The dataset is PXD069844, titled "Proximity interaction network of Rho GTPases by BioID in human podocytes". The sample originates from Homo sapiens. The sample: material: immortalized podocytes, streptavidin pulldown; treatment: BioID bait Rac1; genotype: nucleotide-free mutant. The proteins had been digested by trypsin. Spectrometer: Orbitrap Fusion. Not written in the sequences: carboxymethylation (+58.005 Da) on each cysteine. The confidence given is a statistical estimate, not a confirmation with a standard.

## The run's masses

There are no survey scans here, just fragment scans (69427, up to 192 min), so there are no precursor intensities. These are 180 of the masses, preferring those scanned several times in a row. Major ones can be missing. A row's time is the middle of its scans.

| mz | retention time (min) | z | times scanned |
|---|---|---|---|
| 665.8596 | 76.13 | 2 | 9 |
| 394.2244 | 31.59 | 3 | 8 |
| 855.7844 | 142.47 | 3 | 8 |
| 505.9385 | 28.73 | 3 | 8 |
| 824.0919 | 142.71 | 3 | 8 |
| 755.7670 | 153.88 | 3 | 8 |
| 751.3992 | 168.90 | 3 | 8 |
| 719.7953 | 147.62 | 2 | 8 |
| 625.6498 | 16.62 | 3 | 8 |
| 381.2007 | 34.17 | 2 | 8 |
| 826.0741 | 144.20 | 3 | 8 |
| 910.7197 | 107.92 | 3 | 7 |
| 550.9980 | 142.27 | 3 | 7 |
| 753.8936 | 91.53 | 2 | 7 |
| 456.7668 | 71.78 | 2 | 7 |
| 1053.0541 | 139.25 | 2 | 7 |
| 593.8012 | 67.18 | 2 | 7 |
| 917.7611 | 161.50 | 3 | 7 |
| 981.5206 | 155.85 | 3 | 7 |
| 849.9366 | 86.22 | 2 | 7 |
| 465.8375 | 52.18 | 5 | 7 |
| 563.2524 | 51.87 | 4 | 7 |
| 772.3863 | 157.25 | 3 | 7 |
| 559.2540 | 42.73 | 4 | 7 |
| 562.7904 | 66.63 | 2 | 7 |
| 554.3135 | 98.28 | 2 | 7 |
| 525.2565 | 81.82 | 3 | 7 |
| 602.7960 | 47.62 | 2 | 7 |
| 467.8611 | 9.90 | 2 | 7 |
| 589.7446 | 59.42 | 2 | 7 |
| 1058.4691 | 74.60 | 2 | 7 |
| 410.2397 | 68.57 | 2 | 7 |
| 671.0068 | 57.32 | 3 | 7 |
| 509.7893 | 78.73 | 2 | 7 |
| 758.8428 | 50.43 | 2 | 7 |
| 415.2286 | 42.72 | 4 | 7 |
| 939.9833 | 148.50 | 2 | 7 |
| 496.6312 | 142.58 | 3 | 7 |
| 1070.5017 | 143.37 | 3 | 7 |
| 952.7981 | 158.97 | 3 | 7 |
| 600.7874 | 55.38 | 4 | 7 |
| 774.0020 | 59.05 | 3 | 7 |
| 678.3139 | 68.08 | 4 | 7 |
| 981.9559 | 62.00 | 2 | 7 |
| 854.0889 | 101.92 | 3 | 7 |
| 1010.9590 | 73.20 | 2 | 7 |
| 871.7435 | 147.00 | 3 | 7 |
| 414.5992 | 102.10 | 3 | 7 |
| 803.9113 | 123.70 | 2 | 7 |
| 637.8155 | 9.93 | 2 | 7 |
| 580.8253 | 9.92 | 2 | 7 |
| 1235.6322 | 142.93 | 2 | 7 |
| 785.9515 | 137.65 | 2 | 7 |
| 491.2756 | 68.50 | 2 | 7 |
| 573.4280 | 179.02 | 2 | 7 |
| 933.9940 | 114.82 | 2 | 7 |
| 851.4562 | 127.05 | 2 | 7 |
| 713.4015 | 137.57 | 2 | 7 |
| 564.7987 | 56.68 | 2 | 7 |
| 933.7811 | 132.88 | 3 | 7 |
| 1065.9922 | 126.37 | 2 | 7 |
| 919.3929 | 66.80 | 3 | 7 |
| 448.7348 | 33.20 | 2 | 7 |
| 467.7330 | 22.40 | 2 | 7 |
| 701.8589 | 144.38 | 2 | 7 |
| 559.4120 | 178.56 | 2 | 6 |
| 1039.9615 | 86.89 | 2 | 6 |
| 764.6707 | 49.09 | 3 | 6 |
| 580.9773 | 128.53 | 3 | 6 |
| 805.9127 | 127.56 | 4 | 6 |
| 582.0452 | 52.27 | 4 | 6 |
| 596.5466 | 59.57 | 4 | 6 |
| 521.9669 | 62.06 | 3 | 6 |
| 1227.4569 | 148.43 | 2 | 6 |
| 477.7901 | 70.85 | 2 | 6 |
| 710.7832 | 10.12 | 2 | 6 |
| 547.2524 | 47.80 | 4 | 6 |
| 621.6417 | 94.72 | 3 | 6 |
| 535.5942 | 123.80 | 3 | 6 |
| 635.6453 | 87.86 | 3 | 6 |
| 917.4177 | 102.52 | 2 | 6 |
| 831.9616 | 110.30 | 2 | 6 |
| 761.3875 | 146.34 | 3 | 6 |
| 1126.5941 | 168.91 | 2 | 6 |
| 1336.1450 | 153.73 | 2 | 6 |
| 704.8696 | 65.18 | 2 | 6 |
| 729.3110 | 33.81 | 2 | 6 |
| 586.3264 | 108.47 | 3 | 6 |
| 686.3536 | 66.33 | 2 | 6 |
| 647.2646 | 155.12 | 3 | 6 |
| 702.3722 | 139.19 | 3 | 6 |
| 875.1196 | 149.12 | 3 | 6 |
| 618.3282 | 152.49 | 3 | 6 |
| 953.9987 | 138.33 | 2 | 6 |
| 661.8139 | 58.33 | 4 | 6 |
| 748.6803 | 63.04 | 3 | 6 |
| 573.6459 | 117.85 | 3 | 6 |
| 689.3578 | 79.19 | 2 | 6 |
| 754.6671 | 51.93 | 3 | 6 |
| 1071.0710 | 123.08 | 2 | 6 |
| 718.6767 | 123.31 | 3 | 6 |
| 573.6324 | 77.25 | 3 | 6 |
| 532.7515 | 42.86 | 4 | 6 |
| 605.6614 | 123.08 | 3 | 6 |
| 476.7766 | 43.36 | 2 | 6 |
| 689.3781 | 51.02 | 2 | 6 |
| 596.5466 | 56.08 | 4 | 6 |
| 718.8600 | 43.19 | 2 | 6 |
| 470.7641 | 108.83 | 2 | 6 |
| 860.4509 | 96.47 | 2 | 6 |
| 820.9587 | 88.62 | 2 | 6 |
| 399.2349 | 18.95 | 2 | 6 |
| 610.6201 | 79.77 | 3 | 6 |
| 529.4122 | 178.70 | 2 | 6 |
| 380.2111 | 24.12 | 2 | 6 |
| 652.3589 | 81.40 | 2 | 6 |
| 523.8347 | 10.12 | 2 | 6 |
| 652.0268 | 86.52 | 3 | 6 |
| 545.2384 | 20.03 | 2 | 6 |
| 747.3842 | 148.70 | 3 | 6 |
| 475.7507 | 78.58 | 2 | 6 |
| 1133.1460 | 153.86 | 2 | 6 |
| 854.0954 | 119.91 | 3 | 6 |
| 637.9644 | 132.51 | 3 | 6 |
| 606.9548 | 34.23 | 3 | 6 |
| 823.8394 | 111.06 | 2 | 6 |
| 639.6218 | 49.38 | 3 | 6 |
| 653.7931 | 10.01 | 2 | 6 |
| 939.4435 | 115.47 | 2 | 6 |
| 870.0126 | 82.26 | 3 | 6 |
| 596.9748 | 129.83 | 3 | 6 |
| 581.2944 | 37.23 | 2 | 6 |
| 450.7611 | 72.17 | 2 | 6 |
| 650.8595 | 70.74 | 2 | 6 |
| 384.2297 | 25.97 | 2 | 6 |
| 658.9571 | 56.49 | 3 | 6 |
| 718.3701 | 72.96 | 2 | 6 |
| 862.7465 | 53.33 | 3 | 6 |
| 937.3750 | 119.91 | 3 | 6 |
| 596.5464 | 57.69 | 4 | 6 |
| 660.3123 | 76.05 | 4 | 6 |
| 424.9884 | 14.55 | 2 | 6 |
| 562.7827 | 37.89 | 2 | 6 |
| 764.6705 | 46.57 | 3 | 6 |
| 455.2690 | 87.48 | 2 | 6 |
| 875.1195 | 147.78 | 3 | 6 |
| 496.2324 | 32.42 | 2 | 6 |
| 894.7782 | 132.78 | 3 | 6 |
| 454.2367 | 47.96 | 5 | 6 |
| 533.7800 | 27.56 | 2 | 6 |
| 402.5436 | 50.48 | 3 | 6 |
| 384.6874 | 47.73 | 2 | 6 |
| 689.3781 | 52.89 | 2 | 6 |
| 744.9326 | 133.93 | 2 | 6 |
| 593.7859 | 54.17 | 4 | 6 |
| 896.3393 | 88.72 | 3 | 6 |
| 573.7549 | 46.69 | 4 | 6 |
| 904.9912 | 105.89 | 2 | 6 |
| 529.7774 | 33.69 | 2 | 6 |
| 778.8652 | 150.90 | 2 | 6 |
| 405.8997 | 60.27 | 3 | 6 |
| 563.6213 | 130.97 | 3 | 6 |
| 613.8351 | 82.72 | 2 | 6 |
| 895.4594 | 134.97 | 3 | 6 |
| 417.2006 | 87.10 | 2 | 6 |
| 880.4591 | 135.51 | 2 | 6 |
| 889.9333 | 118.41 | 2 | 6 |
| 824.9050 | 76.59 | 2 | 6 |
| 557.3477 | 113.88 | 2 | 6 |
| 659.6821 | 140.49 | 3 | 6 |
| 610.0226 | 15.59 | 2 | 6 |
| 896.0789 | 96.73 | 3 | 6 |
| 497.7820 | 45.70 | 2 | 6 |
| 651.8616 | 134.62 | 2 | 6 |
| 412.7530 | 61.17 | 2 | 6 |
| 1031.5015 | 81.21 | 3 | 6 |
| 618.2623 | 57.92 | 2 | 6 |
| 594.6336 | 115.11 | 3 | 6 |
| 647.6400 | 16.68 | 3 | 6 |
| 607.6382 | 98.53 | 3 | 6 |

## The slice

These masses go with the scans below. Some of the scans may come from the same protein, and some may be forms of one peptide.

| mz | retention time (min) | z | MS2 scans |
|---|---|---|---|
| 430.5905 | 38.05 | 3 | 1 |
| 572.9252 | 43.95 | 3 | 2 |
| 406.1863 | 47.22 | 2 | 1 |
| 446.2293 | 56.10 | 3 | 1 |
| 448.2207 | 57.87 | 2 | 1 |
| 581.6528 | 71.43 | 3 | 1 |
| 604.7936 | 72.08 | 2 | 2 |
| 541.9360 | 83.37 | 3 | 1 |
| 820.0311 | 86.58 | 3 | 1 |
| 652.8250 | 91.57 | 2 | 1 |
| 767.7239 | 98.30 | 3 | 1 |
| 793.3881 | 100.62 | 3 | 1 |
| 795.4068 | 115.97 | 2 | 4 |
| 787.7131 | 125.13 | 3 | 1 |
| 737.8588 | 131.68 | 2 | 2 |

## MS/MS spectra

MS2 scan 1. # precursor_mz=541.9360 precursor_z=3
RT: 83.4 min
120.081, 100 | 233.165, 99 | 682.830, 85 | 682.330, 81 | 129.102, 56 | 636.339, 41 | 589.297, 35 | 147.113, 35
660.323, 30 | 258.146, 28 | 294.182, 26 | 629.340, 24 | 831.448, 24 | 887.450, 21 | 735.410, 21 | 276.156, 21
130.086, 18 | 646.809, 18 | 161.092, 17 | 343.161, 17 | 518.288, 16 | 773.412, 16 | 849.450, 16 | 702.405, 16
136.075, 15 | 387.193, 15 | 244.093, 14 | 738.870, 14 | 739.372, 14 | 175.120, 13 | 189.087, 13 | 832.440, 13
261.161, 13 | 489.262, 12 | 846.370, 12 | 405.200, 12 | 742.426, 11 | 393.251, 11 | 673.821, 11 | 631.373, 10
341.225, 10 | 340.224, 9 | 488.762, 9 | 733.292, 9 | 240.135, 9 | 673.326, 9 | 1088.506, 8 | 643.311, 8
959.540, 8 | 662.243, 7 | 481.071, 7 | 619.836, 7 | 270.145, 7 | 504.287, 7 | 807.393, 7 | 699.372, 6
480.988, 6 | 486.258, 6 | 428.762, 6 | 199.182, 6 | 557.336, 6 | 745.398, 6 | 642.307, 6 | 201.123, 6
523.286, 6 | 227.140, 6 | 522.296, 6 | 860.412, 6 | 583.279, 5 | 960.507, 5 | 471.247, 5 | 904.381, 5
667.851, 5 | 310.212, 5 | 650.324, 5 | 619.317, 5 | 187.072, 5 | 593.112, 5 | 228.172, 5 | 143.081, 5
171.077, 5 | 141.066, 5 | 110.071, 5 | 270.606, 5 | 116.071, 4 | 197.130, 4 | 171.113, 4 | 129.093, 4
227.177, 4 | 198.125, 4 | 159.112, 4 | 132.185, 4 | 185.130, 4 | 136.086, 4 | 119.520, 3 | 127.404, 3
Assigned peaks: 147.113 y1, 276.156 y2, 405.200 y3, 518.288 y4, 631.373 y5, 702.405 y6, 831.448 y7, 959.540 y8, 589.297 y10^2, 646.809 y11^2, 682.330 y12^2, 738.870 y13^2, 261.161 b2, 129.102 y1-H2O, 130.086 y1-NH3, 258.146 y2-H2O, 387.193 y3-H2O, 673.326 y12-H2O^2, 673.821 y12-NH3^2, 904.381 b8-H2O, 1088.506 b10-H2O, 233.165 a2, 185.130 int IA, 187.072 int AD, 199.182 int LL-CO, 227.177 int LL, 244.093 int ADG, 120.081 F immonium, 682.830 y12^2 isotope, 739.372 y13^2 isotope
Best match: FIADGCKEALLEEK, probability 99%
Apparently also in the isolation window: TSVKEDLNVNEVFK [z=3] - 189.087 b2, 294.182 y2, 393.251 y3, 522.296 y4, 636.339 y5, 660.323 b6, 735.410 y6, 773.412 b7, 849.450 y7, 887.450 b8

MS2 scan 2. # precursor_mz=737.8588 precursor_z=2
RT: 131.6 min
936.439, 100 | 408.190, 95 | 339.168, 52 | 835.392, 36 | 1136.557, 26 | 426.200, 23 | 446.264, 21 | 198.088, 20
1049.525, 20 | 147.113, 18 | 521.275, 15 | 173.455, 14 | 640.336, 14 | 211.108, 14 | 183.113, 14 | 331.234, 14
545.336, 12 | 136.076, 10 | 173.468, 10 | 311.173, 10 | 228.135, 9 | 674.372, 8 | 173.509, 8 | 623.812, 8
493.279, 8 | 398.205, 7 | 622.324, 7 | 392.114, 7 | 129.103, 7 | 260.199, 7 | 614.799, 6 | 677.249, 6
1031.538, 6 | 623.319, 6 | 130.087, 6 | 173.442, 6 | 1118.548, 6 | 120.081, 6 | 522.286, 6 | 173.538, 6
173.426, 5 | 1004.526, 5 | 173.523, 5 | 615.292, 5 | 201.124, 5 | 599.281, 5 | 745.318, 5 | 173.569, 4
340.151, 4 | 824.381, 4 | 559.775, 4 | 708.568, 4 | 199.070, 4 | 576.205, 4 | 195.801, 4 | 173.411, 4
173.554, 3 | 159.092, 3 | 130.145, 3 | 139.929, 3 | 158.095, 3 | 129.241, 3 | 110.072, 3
Assigned peaks: 147.113 y1, 260.199 y2, 331.234 y3, 446.264 y4, 545.336 y5, 674.372 y6, 835.392 y7, 936.439 y8, 1049.525 y9, 1136.557 y10, 211.108 b2, 339.168 b3, 426.200 b4, 640.336 b6, 129.103 y1-H2O, 130.087 y1-NH3, 1118.548 y10-H2O, 559.775 y10-H2O^2, 623.812 y11-H2O^2, 408.190 b4-H2O, 521.275 b5-H2O, 622.324 b6-H2O, 183.113 a2, 311.173 a3, 398.205 a4, 201.124 int SL, 228.135 int VQ, 392.114 int TCE
Best match: [-17.0265]-QVQSLTCEVDALK, probability 99%

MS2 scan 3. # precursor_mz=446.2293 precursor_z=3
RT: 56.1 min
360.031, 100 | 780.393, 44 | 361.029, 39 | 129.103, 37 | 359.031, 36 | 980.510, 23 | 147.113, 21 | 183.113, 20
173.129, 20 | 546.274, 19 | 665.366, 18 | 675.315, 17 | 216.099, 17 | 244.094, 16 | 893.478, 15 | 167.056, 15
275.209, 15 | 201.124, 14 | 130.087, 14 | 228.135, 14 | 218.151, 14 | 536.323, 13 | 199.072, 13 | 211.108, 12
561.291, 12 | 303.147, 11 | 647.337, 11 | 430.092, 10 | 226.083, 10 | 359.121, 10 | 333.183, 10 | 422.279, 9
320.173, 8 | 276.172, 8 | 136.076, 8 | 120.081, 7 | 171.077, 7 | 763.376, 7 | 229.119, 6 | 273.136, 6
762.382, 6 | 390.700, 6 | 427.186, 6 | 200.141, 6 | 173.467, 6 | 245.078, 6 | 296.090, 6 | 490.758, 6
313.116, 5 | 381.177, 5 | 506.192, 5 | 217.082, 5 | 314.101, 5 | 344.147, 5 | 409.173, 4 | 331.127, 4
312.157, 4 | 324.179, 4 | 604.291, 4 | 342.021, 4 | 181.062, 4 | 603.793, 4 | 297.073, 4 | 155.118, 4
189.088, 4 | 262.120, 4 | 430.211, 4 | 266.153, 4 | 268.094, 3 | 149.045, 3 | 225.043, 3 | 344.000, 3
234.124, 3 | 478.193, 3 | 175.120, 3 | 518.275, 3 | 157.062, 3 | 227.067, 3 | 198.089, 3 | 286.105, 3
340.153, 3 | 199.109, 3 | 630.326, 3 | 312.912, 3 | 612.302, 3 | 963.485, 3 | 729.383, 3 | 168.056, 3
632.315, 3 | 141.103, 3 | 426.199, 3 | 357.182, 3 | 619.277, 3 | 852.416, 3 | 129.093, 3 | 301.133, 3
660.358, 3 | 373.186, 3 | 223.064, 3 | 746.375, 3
Assigned peaks: 147.113 y1, 275.209 y2, 422.279 y3, 536.323 y4, 665.366 y5, 333.183 y5^2, 780.393 y6, 390.700 y6^2, 893.478 y7, 980.510 y8, 490.758 y8^2, 612.302 y10^2, 228.135 b2, 357.182 b3, 129.103 y1-H2O, 130.087 y1-NH3, 324.179 y5-H2O^2, 762.382 y6-H2O, 963.485 y8-NH3, 546.274 y9-H2O^2, 603.793 y10-NH3^2, 211.108 b2-NH3, 340.153 b3-NH3, 426.199 b4-H2O, 427.186 b4-NH3, 200.141 a2, 313.116 int NES-H2O, 331.127 int NES, 359.121 int DEN, 506.192 int DENF, 120.081 F immonium, 604.291 y10-NH3^2 isotope
Best match: LNESLDENFKK, probability 99%

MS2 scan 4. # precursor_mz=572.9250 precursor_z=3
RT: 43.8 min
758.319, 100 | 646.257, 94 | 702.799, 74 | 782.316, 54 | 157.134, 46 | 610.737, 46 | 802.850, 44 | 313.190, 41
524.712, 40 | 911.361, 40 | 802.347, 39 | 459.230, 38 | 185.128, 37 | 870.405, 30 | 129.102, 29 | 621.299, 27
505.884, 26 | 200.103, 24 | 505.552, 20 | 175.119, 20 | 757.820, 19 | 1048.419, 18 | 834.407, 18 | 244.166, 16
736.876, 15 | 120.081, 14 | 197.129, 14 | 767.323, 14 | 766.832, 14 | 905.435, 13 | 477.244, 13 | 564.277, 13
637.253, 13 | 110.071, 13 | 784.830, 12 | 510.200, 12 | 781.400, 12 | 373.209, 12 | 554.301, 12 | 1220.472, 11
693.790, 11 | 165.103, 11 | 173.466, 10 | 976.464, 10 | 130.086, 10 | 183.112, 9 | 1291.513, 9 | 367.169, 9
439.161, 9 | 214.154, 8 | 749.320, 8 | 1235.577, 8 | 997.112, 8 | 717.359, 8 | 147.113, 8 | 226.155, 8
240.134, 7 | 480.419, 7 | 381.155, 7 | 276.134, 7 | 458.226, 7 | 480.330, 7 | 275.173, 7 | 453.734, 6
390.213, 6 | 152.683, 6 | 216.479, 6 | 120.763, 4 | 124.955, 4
Assigned peaks: 175.119 y1, 390.213 y3, 477.244 y4, 564.277 y5, 621.299 y6, 782.316 y7, 911.361 y8, 1048.419 y9, 524.712 y9^2, 1220.472 y11, 610.737 y11^2, 1291.513 y12, 646.257 y12^2, 702.799 y13^2, 766.832 y14^2, 802.347 y15^2, 185.128 b2, 313.190 b3, 459.230 y4-H2O, 637.253 y12-H2O^2, 693.790 y13-H2O^2, 757.820 y14-H2O^2, 758.319 y14-NH3^2, 157.134 a2, 200.103 int AQ, 381.155 int AGDH, 439.161 int GDHE, 110.071 H immonium, 802.850 y15^2 isotope
Best match: LAQLAGDHECGSSSQR, probability 99%

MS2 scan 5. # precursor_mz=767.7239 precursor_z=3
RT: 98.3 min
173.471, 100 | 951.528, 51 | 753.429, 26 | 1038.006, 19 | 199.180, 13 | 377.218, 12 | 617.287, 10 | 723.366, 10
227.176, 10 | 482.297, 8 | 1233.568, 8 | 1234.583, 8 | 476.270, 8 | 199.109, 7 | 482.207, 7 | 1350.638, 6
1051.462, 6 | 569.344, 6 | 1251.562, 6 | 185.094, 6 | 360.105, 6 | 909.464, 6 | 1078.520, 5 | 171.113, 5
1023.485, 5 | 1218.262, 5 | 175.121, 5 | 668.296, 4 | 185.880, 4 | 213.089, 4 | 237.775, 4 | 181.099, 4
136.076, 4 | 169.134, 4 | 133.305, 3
Assigned peaks: 175.121 y1, 569.344 y5, 753.429 y7, 377.218 y7^2, 951.528 y9, 476.270 y9^2, 1038.006 y19^2, 227.176 b2, 1051.462 b9, 1251.562 b11, 1350.638 b12, 1233.568 b11-H2O, 199.180 a2, 171.113 int AV, 181.099 int PT-H2O, 185.094 int PS, 199.109 int PT
Best match: LLEENETEAVTVPTPSPTPVR plus a sodium ion in place of a proton (+21.982 Da), site not determined, probability 40%; something else, probability 60%

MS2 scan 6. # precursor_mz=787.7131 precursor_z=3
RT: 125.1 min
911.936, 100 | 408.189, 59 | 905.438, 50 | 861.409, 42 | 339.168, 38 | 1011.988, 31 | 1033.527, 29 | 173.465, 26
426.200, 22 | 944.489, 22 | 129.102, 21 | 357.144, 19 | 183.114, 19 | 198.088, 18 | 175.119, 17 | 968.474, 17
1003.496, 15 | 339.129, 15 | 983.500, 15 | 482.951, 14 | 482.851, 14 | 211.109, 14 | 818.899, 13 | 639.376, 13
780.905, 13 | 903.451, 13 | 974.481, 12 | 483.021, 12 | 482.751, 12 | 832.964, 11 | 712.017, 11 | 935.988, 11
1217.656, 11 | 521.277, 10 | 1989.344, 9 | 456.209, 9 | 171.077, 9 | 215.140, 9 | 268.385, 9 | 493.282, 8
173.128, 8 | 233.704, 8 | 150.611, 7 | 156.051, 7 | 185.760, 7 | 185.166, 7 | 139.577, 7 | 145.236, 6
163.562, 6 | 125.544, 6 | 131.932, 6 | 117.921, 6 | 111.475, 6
Relative to scan 2, this peptide measures about 886.41 Da heavier. Shared peaks include that scan's b2, b3 and b4. Shifted by that mass: scan 2's y1 to 1033.527 (y9 here), y3 to 1217.656 (y11 here).
Assigned peaks: 175.119 y1, 905.438 y8, 1033.527 y9, 1217.656 y11, 780.905 y14^2, 861.409 y15^2, 911.936 y16^2, 968.474 y17^2, 1011.988 y18^2, 211.109 b2, 339.168 b3, 426.200 b4, 408.189 b4-H2O, 521.277 b5-H2O, 183.114 a2, 215.140 int LT
Best match: [-17.0265]-QVQSLTCEVDALKGTNESLER, probability 99%

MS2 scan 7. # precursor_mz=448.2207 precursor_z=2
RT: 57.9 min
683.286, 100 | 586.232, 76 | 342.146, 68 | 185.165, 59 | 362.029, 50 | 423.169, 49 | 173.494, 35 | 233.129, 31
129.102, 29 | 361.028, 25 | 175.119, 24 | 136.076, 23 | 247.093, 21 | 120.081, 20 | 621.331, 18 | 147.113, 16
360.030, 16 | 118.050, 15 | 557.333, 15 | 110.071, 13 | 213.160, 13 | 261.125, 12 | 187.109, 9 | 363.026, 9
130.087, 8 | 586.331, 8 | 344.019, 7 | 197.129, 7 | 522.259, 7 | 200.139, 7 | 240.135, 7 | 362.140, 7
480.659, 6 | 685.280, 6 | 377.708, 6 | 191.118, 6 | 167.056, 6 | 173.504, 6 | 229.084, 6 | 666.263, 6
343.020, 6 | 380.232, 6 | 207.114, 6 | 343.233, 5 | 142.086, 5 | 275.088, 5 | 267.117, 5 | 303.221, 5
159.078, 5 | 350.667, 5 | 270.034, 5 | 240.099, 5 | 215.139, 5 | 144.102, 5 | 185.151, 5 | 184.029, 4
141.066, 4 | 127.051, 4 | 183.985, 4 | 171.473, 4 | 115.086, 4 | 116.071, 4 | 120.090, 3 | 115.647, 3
Assigned peaks: 175.119 y1, 423.169 y3, 586.232 y4, 683.286 y5, 342.146 y5^2, 213.160 b2, 666.263 y5-NH3, 185.165 a2, 197.129 int VP, 233.129 int PY-CO, 261.125 int PY, 136.076 Y immonium
Best match: LVPYSCR, probability 80%; something else, probability 20%

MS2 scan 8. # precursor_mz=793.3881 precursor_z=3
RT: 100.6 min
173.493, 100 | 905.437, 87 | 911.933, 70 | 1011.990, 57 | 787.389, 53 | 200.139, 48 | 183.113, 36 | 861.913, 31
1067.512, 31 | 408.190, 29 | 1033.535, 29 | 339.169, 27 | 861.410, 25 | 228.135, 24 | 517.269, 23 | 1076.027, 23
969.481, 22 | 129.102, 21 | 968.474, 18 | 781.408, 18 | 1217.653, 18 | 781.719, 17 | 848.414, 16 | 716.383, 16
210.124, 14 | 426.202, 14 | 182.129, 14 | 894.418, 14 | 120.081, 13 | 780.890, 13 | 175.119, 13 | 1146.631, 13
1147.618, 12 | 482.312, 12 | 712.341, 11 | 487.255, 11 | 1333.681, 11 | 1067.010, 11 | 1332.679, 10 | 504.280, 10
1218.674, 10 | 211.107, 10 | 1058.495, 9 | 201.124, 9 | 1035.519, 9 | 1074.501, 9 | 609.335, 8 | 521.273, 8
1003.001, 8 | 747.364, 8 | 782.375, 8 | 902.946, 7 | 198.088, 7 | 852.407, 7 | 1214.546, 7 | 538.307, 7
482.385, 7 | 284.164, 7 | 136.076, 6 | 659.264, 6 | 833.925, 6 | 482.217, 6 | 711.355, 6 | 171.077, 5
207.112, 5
Relative to scan 6, the neutral mass is about 17.03 Da heavier. Shared peaks include scan 6's y8, y9, y11, y14^2, y15^2, y16^2, y17^2 and y18^2. Shifted by that mass: that scan's b2 to 228.135.
Assigned peaks: 175.119 y1, 504.280 y4, 747.364 y6, 848.414 y7, 905.437 y8, 1033.535 y9, 517.269 y9^2, 1217.653 y11, 609.335 y11^2, 1332.679 y12, 716.383 y13^2, 780.890 y14^2, 861.410 y15^2, 911.933 y16^2, 968.474 y17^2, 1011.990 y18^2, 1076.027 y19^2, 228.135 b2, 487.255 y4-NH3, 852.407 y15-H2O^2, 1067.010 y19-H2O^2, 1067.512 y19-NH3^2, 210.124 b2-H2O, 211.107 b2-NH3, 339.169 b3-NH3, 426.202 b4-NH3, 538.307 b5-H2O, 1214.546 b11-H2O, 200.139 a2, 787.389 parent-H2O^3, 183.113 int SL-H2O, 201.124 int SL, 861.913 y15^2 isotope, 1333.681 y12 isotope
Best match: QVQSLTCEVDALKGTNESLER, probability 99%

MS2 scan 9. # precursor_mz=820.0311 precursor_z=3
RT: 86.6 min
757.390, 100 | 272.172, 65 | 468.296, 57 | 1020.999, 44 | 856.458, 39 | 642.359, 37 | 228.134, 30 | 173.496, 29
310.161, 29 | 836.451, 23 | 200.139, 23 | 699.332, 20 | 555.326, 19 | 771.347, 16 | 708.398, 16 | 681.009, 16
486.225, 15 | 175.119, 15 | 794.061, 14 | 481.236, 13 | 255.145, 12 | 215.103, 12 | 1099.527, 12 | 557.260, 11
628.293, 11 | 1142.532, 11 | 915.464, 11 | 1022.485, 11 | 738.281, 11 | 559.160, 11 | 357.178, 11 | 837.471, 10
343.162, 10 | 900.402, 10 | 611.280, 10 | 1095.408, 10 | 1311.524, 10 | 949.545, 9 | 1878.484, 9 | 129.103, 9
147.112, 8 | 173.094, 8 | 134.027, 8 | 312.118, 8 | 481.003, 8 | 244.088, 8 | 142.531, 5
Assigned peaks: 175.119 y1, 272.172 y2, 468.296 y4, 555.326 y5, 642.359 y6, 757.390 y7, 856.458 y8, 1099.527 y10, 228.134 b2, 357.178 b3, 486.225 b4, 557.260 b5, 628.293 b6, 699.332 b7, 255.145 y2-NH3, 771.347 y15-H2O^2, 200.139 a2, 215.103 int VD, 343.162 int DQV
Best match: NLEEAAAAEQGGGCDQVDSSPVPR, probability 99%

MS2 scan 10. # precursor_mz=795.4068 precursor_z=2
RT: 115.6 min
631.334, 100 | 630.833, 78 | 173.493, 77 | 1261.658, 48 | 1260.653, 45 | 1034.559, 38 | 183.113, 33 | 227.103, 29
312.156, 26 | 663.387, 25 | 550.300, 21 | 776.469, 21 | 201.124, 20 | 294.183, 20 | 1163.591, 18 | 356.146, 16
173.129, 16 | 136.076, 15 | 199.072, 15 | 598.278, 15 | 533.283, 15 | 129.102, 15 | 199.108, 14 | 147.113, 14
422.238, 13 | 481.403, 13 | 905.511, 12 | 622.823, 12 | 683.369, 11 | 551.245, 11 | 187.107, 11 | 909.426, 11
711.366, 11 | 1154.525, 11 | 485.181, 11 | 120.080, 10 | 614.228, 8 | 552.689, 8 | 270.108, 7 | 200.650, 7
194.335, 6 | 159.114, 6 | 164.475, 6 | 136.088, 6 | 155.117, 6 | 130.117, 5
Assigned peaks: 147.113 y1, 294.183 y2, 422.238 y3, 550.300 y4, 663.387 y5, 776.469 y6, 905.511 y7, 1034.559 y8, 1163.591 y9, 1260.653 y10, 630.833 y10^2, 201.124 b2, 129.102 y1-H2O, 183.113 b2-H2O, 312.156 b3-H2O, 909.426 b8-H2O, 173.129 a2, 199.108 int EP-CO, 227.103 int EP, 356.146 int EPE, 598.278 int PEEEL, 120.080 F immonium, 631.334 y10^2 isotope, 1261.658 y10 isotope
Best match: LSEPEEELLQQFK, probability 99%

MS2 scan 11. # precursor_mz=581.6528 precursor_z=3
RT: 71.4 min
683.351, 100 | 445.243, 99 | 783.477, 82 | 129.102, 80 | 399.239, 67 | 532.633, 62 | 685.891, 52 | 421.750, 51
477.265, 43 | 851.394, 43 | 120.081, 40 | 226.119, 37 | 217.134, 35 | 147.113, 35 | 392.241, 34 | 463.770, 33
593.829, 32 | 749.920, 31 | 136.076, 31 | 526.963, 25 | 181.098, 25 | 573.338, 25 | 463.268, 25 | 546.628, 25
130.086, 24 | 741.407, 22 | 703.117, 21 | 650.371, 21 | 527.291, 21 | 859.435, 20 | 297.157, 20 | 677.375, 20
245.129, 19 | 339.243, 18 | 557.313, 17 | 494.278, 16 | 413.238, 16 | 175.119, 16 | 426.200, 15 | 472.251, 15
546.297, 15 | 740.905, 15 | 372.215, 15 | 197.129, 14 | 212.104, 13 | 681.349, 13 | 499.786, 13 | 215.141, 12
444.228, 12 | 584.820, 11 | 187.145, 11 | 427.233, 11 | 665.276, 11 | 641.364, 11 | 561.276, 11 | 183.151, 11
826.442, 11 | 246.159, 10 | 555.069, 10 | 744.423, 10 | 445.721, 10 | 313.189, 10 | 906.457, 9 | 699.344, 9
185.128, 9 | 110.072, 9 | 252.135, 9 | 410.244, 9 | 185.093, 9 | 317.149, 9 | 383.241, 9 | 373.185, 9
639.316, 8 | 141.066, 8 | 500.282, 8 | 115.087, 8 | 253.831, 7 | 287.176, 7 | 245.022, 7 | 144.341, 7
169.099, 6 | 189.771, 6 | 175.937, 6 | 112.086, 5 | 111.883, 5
Assigned peaks: 147.113 y1, 445.243 y4, 573.338 y5, 287.176 y5^2, 783.477 y7, 392.241 y7^2, 499.786 y9^2, 593.829 y11^2, 650.371 y12^2, 685.891 y13^2, 749.920 y14^2, 500.282 y14^3, 532.633 y15^3, 245.129 b2, 373.185 b3, 444.228 b4, 557.313 b5, 859.435 b8, 129.102 y1-H2O, 130.086 y1-NH3, 427.233 y4-H2O, 383.241 y7-H2O^2, 584.820 y11-H2O^2, 641.364 y12-H2O^2, 677.375 y13-NH3^2, 740.905 y14-H2O^2, 741.407 y14-NH3^2, 217.134 a2, 297.157 int PQA, 313.189 int QAL, 339.243 int PLK, 410.244 int PQAL, 120.081 F immonium
Best match: FPQALTSNTPLKPSNK, probability 99%

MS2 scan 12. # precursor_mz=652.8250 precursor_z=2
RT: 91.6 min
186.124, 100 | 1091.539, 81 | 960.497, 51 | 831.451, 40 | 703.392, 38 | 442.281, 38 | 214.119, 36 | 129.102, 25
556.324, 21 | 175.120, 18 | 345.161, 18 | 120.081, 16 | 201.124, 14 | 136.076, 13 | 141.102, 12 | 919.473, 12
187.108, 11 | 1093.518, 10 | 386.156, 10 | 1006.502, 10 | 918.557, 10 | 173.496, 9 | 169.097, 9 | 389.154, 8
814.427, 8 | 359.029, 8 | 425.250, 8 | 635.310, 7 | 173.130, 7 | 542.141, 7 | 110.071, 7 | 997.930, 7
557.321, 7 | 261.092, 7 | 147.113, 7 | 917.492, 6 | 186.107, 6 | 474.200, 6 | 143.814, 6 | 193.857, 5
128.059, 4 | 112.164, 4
Assigned peaks: 175.120 y1, 442.281 y4, 556.324 y5, 703.392 y6, 831.451 y7, 960.497 y8, 1091.539 y9, 214.119 b2, 345.161 b3, 474.200 b4, 425.250 y4-NH3, 814.427 y7-NH3, 186.124 a2, 261.092 int ME, 389.154 int MEQ, 120.081 F immonium
Best match: NVMEQFNPGLR, probability 99%

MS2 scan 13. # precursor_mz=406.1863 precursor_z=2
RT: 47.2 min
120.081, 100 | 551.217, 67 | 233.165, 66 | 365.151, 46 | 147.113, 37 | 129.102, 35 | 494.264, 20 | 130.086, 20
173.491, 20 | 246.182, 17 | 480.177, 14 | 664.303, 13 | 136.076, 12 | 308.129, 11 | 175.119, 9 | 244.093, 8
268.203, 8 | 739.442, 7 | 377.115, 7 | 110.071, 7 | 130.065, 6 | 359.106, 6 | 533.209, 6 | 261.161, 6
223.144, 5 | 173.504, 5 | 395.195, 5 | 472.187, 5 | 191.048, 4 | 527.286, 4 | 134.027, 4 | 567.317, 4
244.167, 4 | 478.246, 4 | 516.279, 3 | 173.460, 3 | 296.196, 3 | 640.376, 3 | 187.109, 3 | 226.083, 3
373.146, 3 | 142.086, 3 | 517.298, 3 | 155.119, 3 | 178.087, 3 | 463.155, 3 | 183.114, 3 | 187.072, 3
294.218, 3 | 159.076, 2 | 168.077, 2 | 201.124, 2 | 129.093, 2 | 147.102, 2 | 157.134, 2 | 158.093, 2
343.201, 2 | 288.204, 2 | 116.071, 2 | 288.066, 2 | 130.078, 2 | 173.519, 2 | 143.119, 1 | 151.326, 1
Assigned peaks: 147.113 y1, 308.129 y2, 365.151 y3, 480.177 y4, 551.217 y5, 664.303 y6, 261.161 b2, 129.102 y1-H2O, 130.086 y1-NH3, 463.155 y4-NH3, 533.209 y5-H2O, 233.165 a2, 159.076 int AD-CO, 187.072 int AD, 244.093 int ADG, 120.081 F immonium
Best match: FIADGCK, probability 99%

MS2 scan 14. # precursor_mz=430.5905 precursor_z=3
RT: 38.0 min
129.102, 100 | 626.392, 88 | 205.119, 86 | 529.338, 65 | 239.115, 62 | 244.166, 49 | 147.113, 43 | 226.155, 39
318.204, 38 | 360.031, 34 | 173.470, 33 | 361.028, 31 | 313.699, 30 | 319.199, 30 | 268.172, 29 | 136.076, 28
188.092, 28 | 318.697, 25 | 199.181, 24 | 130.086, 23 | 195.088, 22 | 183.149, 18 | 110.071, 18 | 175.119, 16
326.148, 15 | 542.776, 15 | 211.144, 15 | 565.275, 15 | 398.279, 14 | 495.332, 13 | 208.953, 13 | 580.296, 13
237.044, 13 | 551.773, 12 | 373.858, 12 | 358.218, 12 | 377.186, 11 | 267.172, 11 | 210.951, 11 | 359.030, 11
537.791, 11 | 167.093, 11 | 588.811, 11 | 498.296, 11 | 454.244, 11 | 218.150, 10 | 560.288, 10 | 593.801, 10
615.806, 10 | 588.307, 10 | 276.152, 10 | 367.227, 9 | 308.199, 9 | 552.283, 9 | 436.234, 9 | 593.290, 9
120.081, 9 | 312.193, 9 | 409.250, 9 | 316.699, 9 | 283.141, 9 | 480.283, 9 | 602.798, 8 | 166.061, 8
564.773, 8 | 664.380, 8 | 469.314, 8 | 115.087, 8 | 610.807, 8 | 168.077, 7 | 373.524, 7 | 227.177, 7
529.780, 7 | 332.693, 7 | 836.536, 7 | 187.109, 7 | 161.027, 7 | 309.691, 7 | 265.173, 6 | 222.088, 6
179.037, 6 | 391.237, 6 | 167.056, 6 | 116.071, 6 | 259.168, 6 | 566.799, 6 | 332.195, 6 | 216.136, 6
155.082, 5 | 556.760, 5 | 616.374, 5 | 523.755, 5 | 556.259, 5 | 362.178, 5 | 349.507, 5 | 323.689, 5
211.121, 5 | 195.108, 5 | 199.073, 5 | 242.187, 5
Assigned peaks: 147.113 y1, 218.150 y2, 319.199 y3, 529.338 y5, 265.173 y5^2, 626.392 y6, 313.699 y6^2, 836.536 y8, 239.115 b2, 326.148 b3, 454.244 b4, 276.152 b5^2, 664.380 b6, 332.693 b6^2, 129.102 y1-H2O, 130.086 y1-NH3, 436.234 b4-H2O, 323.689 b6-H2O^2, 211.121 a2, 308.199 int PLP, 312.193 int PLT, 409.250 int PPLT, 480.283 int PPLTA, 110.071 H immonium
Best match: THSKPLPPLTAK, probability 99%

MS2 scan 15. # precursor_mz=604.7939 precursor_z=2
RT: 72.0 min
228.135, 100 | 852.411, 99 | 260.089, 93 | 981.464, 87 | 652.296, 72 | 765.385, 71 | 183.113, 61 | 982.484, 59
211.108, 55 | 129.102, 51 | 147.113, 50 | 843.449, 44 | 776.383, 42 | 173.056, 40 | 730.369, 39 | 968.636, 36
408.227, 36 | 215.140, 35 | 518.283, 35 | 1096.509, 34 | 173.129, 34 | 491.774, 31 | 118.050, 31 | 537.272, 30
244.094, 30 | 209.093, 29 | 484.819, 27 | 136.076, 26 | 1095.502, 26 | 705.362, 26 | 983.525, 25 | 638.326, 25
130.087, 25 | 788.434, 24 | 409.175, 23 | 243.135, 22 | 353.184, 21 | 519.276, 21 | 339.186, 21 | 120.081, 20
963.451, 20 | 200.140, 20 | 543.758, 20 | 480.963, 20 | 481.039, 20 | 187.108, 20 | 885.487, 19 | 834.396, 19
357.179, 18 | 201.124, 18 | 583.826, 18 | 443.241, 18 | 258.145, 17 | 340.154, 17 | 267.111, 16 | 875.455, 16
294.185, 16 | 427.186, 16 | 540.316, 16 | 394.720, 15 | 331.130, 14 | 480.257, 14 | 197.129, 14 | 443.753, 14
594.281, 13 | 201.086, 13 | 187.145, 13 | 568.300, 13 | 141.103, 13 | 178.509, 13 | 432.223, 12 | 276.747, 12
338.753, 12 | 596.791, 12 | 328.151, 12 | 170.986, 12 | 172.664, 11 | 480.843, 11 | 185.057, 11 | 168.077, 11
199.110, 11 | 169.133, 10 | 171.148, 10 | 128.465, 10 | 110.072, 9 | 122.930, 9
Relative to scan 3, the neutral mass is about 128.09 Da lighter. Recurring here: that scan's b2, b3 and y1. Moved by the same mass: scan 3's y3 to 294.185 (y2 here), y4 to 408.227 (y3 here), y5 to 537.272 (y4 here), y6 to 652.296 (y5 here), y7 to 765.385 (y6 here).
Assigned peaks: 147.113 y1, 294.185 y2, 408.227 y3, 537.272 y4, 652.296 y5, 765.385 y6, 852.411 y7, 981.464 y8, 1095.502 y9, 228.135 b2, 357.179 b3, 129.102 y1-H2O, 130.087 y1-NH3, 834.396 y7-H2O, 963.451 y8-H2O, 211.108 b2-NH3, 340.154 b3-NH3, 427.186 b4-NH3, 200.140 a2, 120.081 F immonium, 1096.509 y9 isotope
Best match: LNESLDENFK, probability 99%

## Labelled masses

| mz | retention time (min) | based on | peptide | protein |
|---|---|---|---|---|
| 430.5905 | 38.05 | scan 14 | THSKPLPPLTAK | LEMD3 |
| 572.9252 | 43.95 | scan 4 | LAQLAGDHECGSSSQR | LEMD3 |
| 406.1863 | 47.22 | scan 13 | FIADGCK | BAIAP2L1 |
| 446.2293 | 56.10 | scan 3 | LNESLDENFKK | BAIAP2L1 |
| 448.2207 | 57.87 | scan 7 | LVPYSCR (uncertain) | LEMD3, if the peptide is right |
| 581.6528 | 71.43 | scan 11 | FPQALTSNTPLKPSNK | LEMD3 |
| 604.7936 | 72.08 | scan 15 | LNESLDENFK | BAIAP2L1 |
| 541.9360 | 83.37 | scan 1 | FIADGCKEALLEEK | BAIAP2L1 |
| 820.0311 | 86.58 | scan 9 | NLEEAAAAEQGGGCDQVDSSPVPR | LEMD3 |
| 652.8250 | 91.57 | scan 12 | NVMEQFNPGLR | BAIAP2L1 |
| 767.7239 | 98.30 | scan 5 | LLEENETEAVTVPTPSPTPVR and a sodium ion in place of a proton (+21.982 Da), position not fixed by the fragments (only a guess) | BAIAP2L1, if the peptide is right |
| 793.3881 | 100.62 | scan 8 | QVQSLTCEVDALKGTNESLER | VIM |
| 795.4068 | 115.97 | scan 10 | LSEPEEELLQQFK | LEMD3 |
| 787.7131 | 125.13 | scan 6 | [-17.0265]-QVQSLTCEVDALKGTNESLER | VIM |
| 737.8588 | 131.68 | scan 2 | [-17.0265]-QVQSLTCEVDALK | VIM |

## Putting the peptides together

- Scans 1, 3, 12, 13 and 15: 5 peptides of BAR/IMD domain-containing adapter protein 2-like 1 (BAIAP2L1, Q9UHR4). These scans cover residues 18-28, 85-95 and 177-190 of its 511 residues. Scan 5 may belong here too.
- Scans 2, 6 and 8: 2 peptides of Vimentin (VIM, P08670). These scans cover residues 322-342 of its 466 residues.
- Scans 4, 9, 10, 11 and 14: 5 peptides of Inner nuclear membrane protein Man1 (LEMD3, Q9Y2U8). These scans cover residues 289-300, 333-356, 446-458, 538-553 and 875-890 of its 911 residues. Scan 7 may belong here too.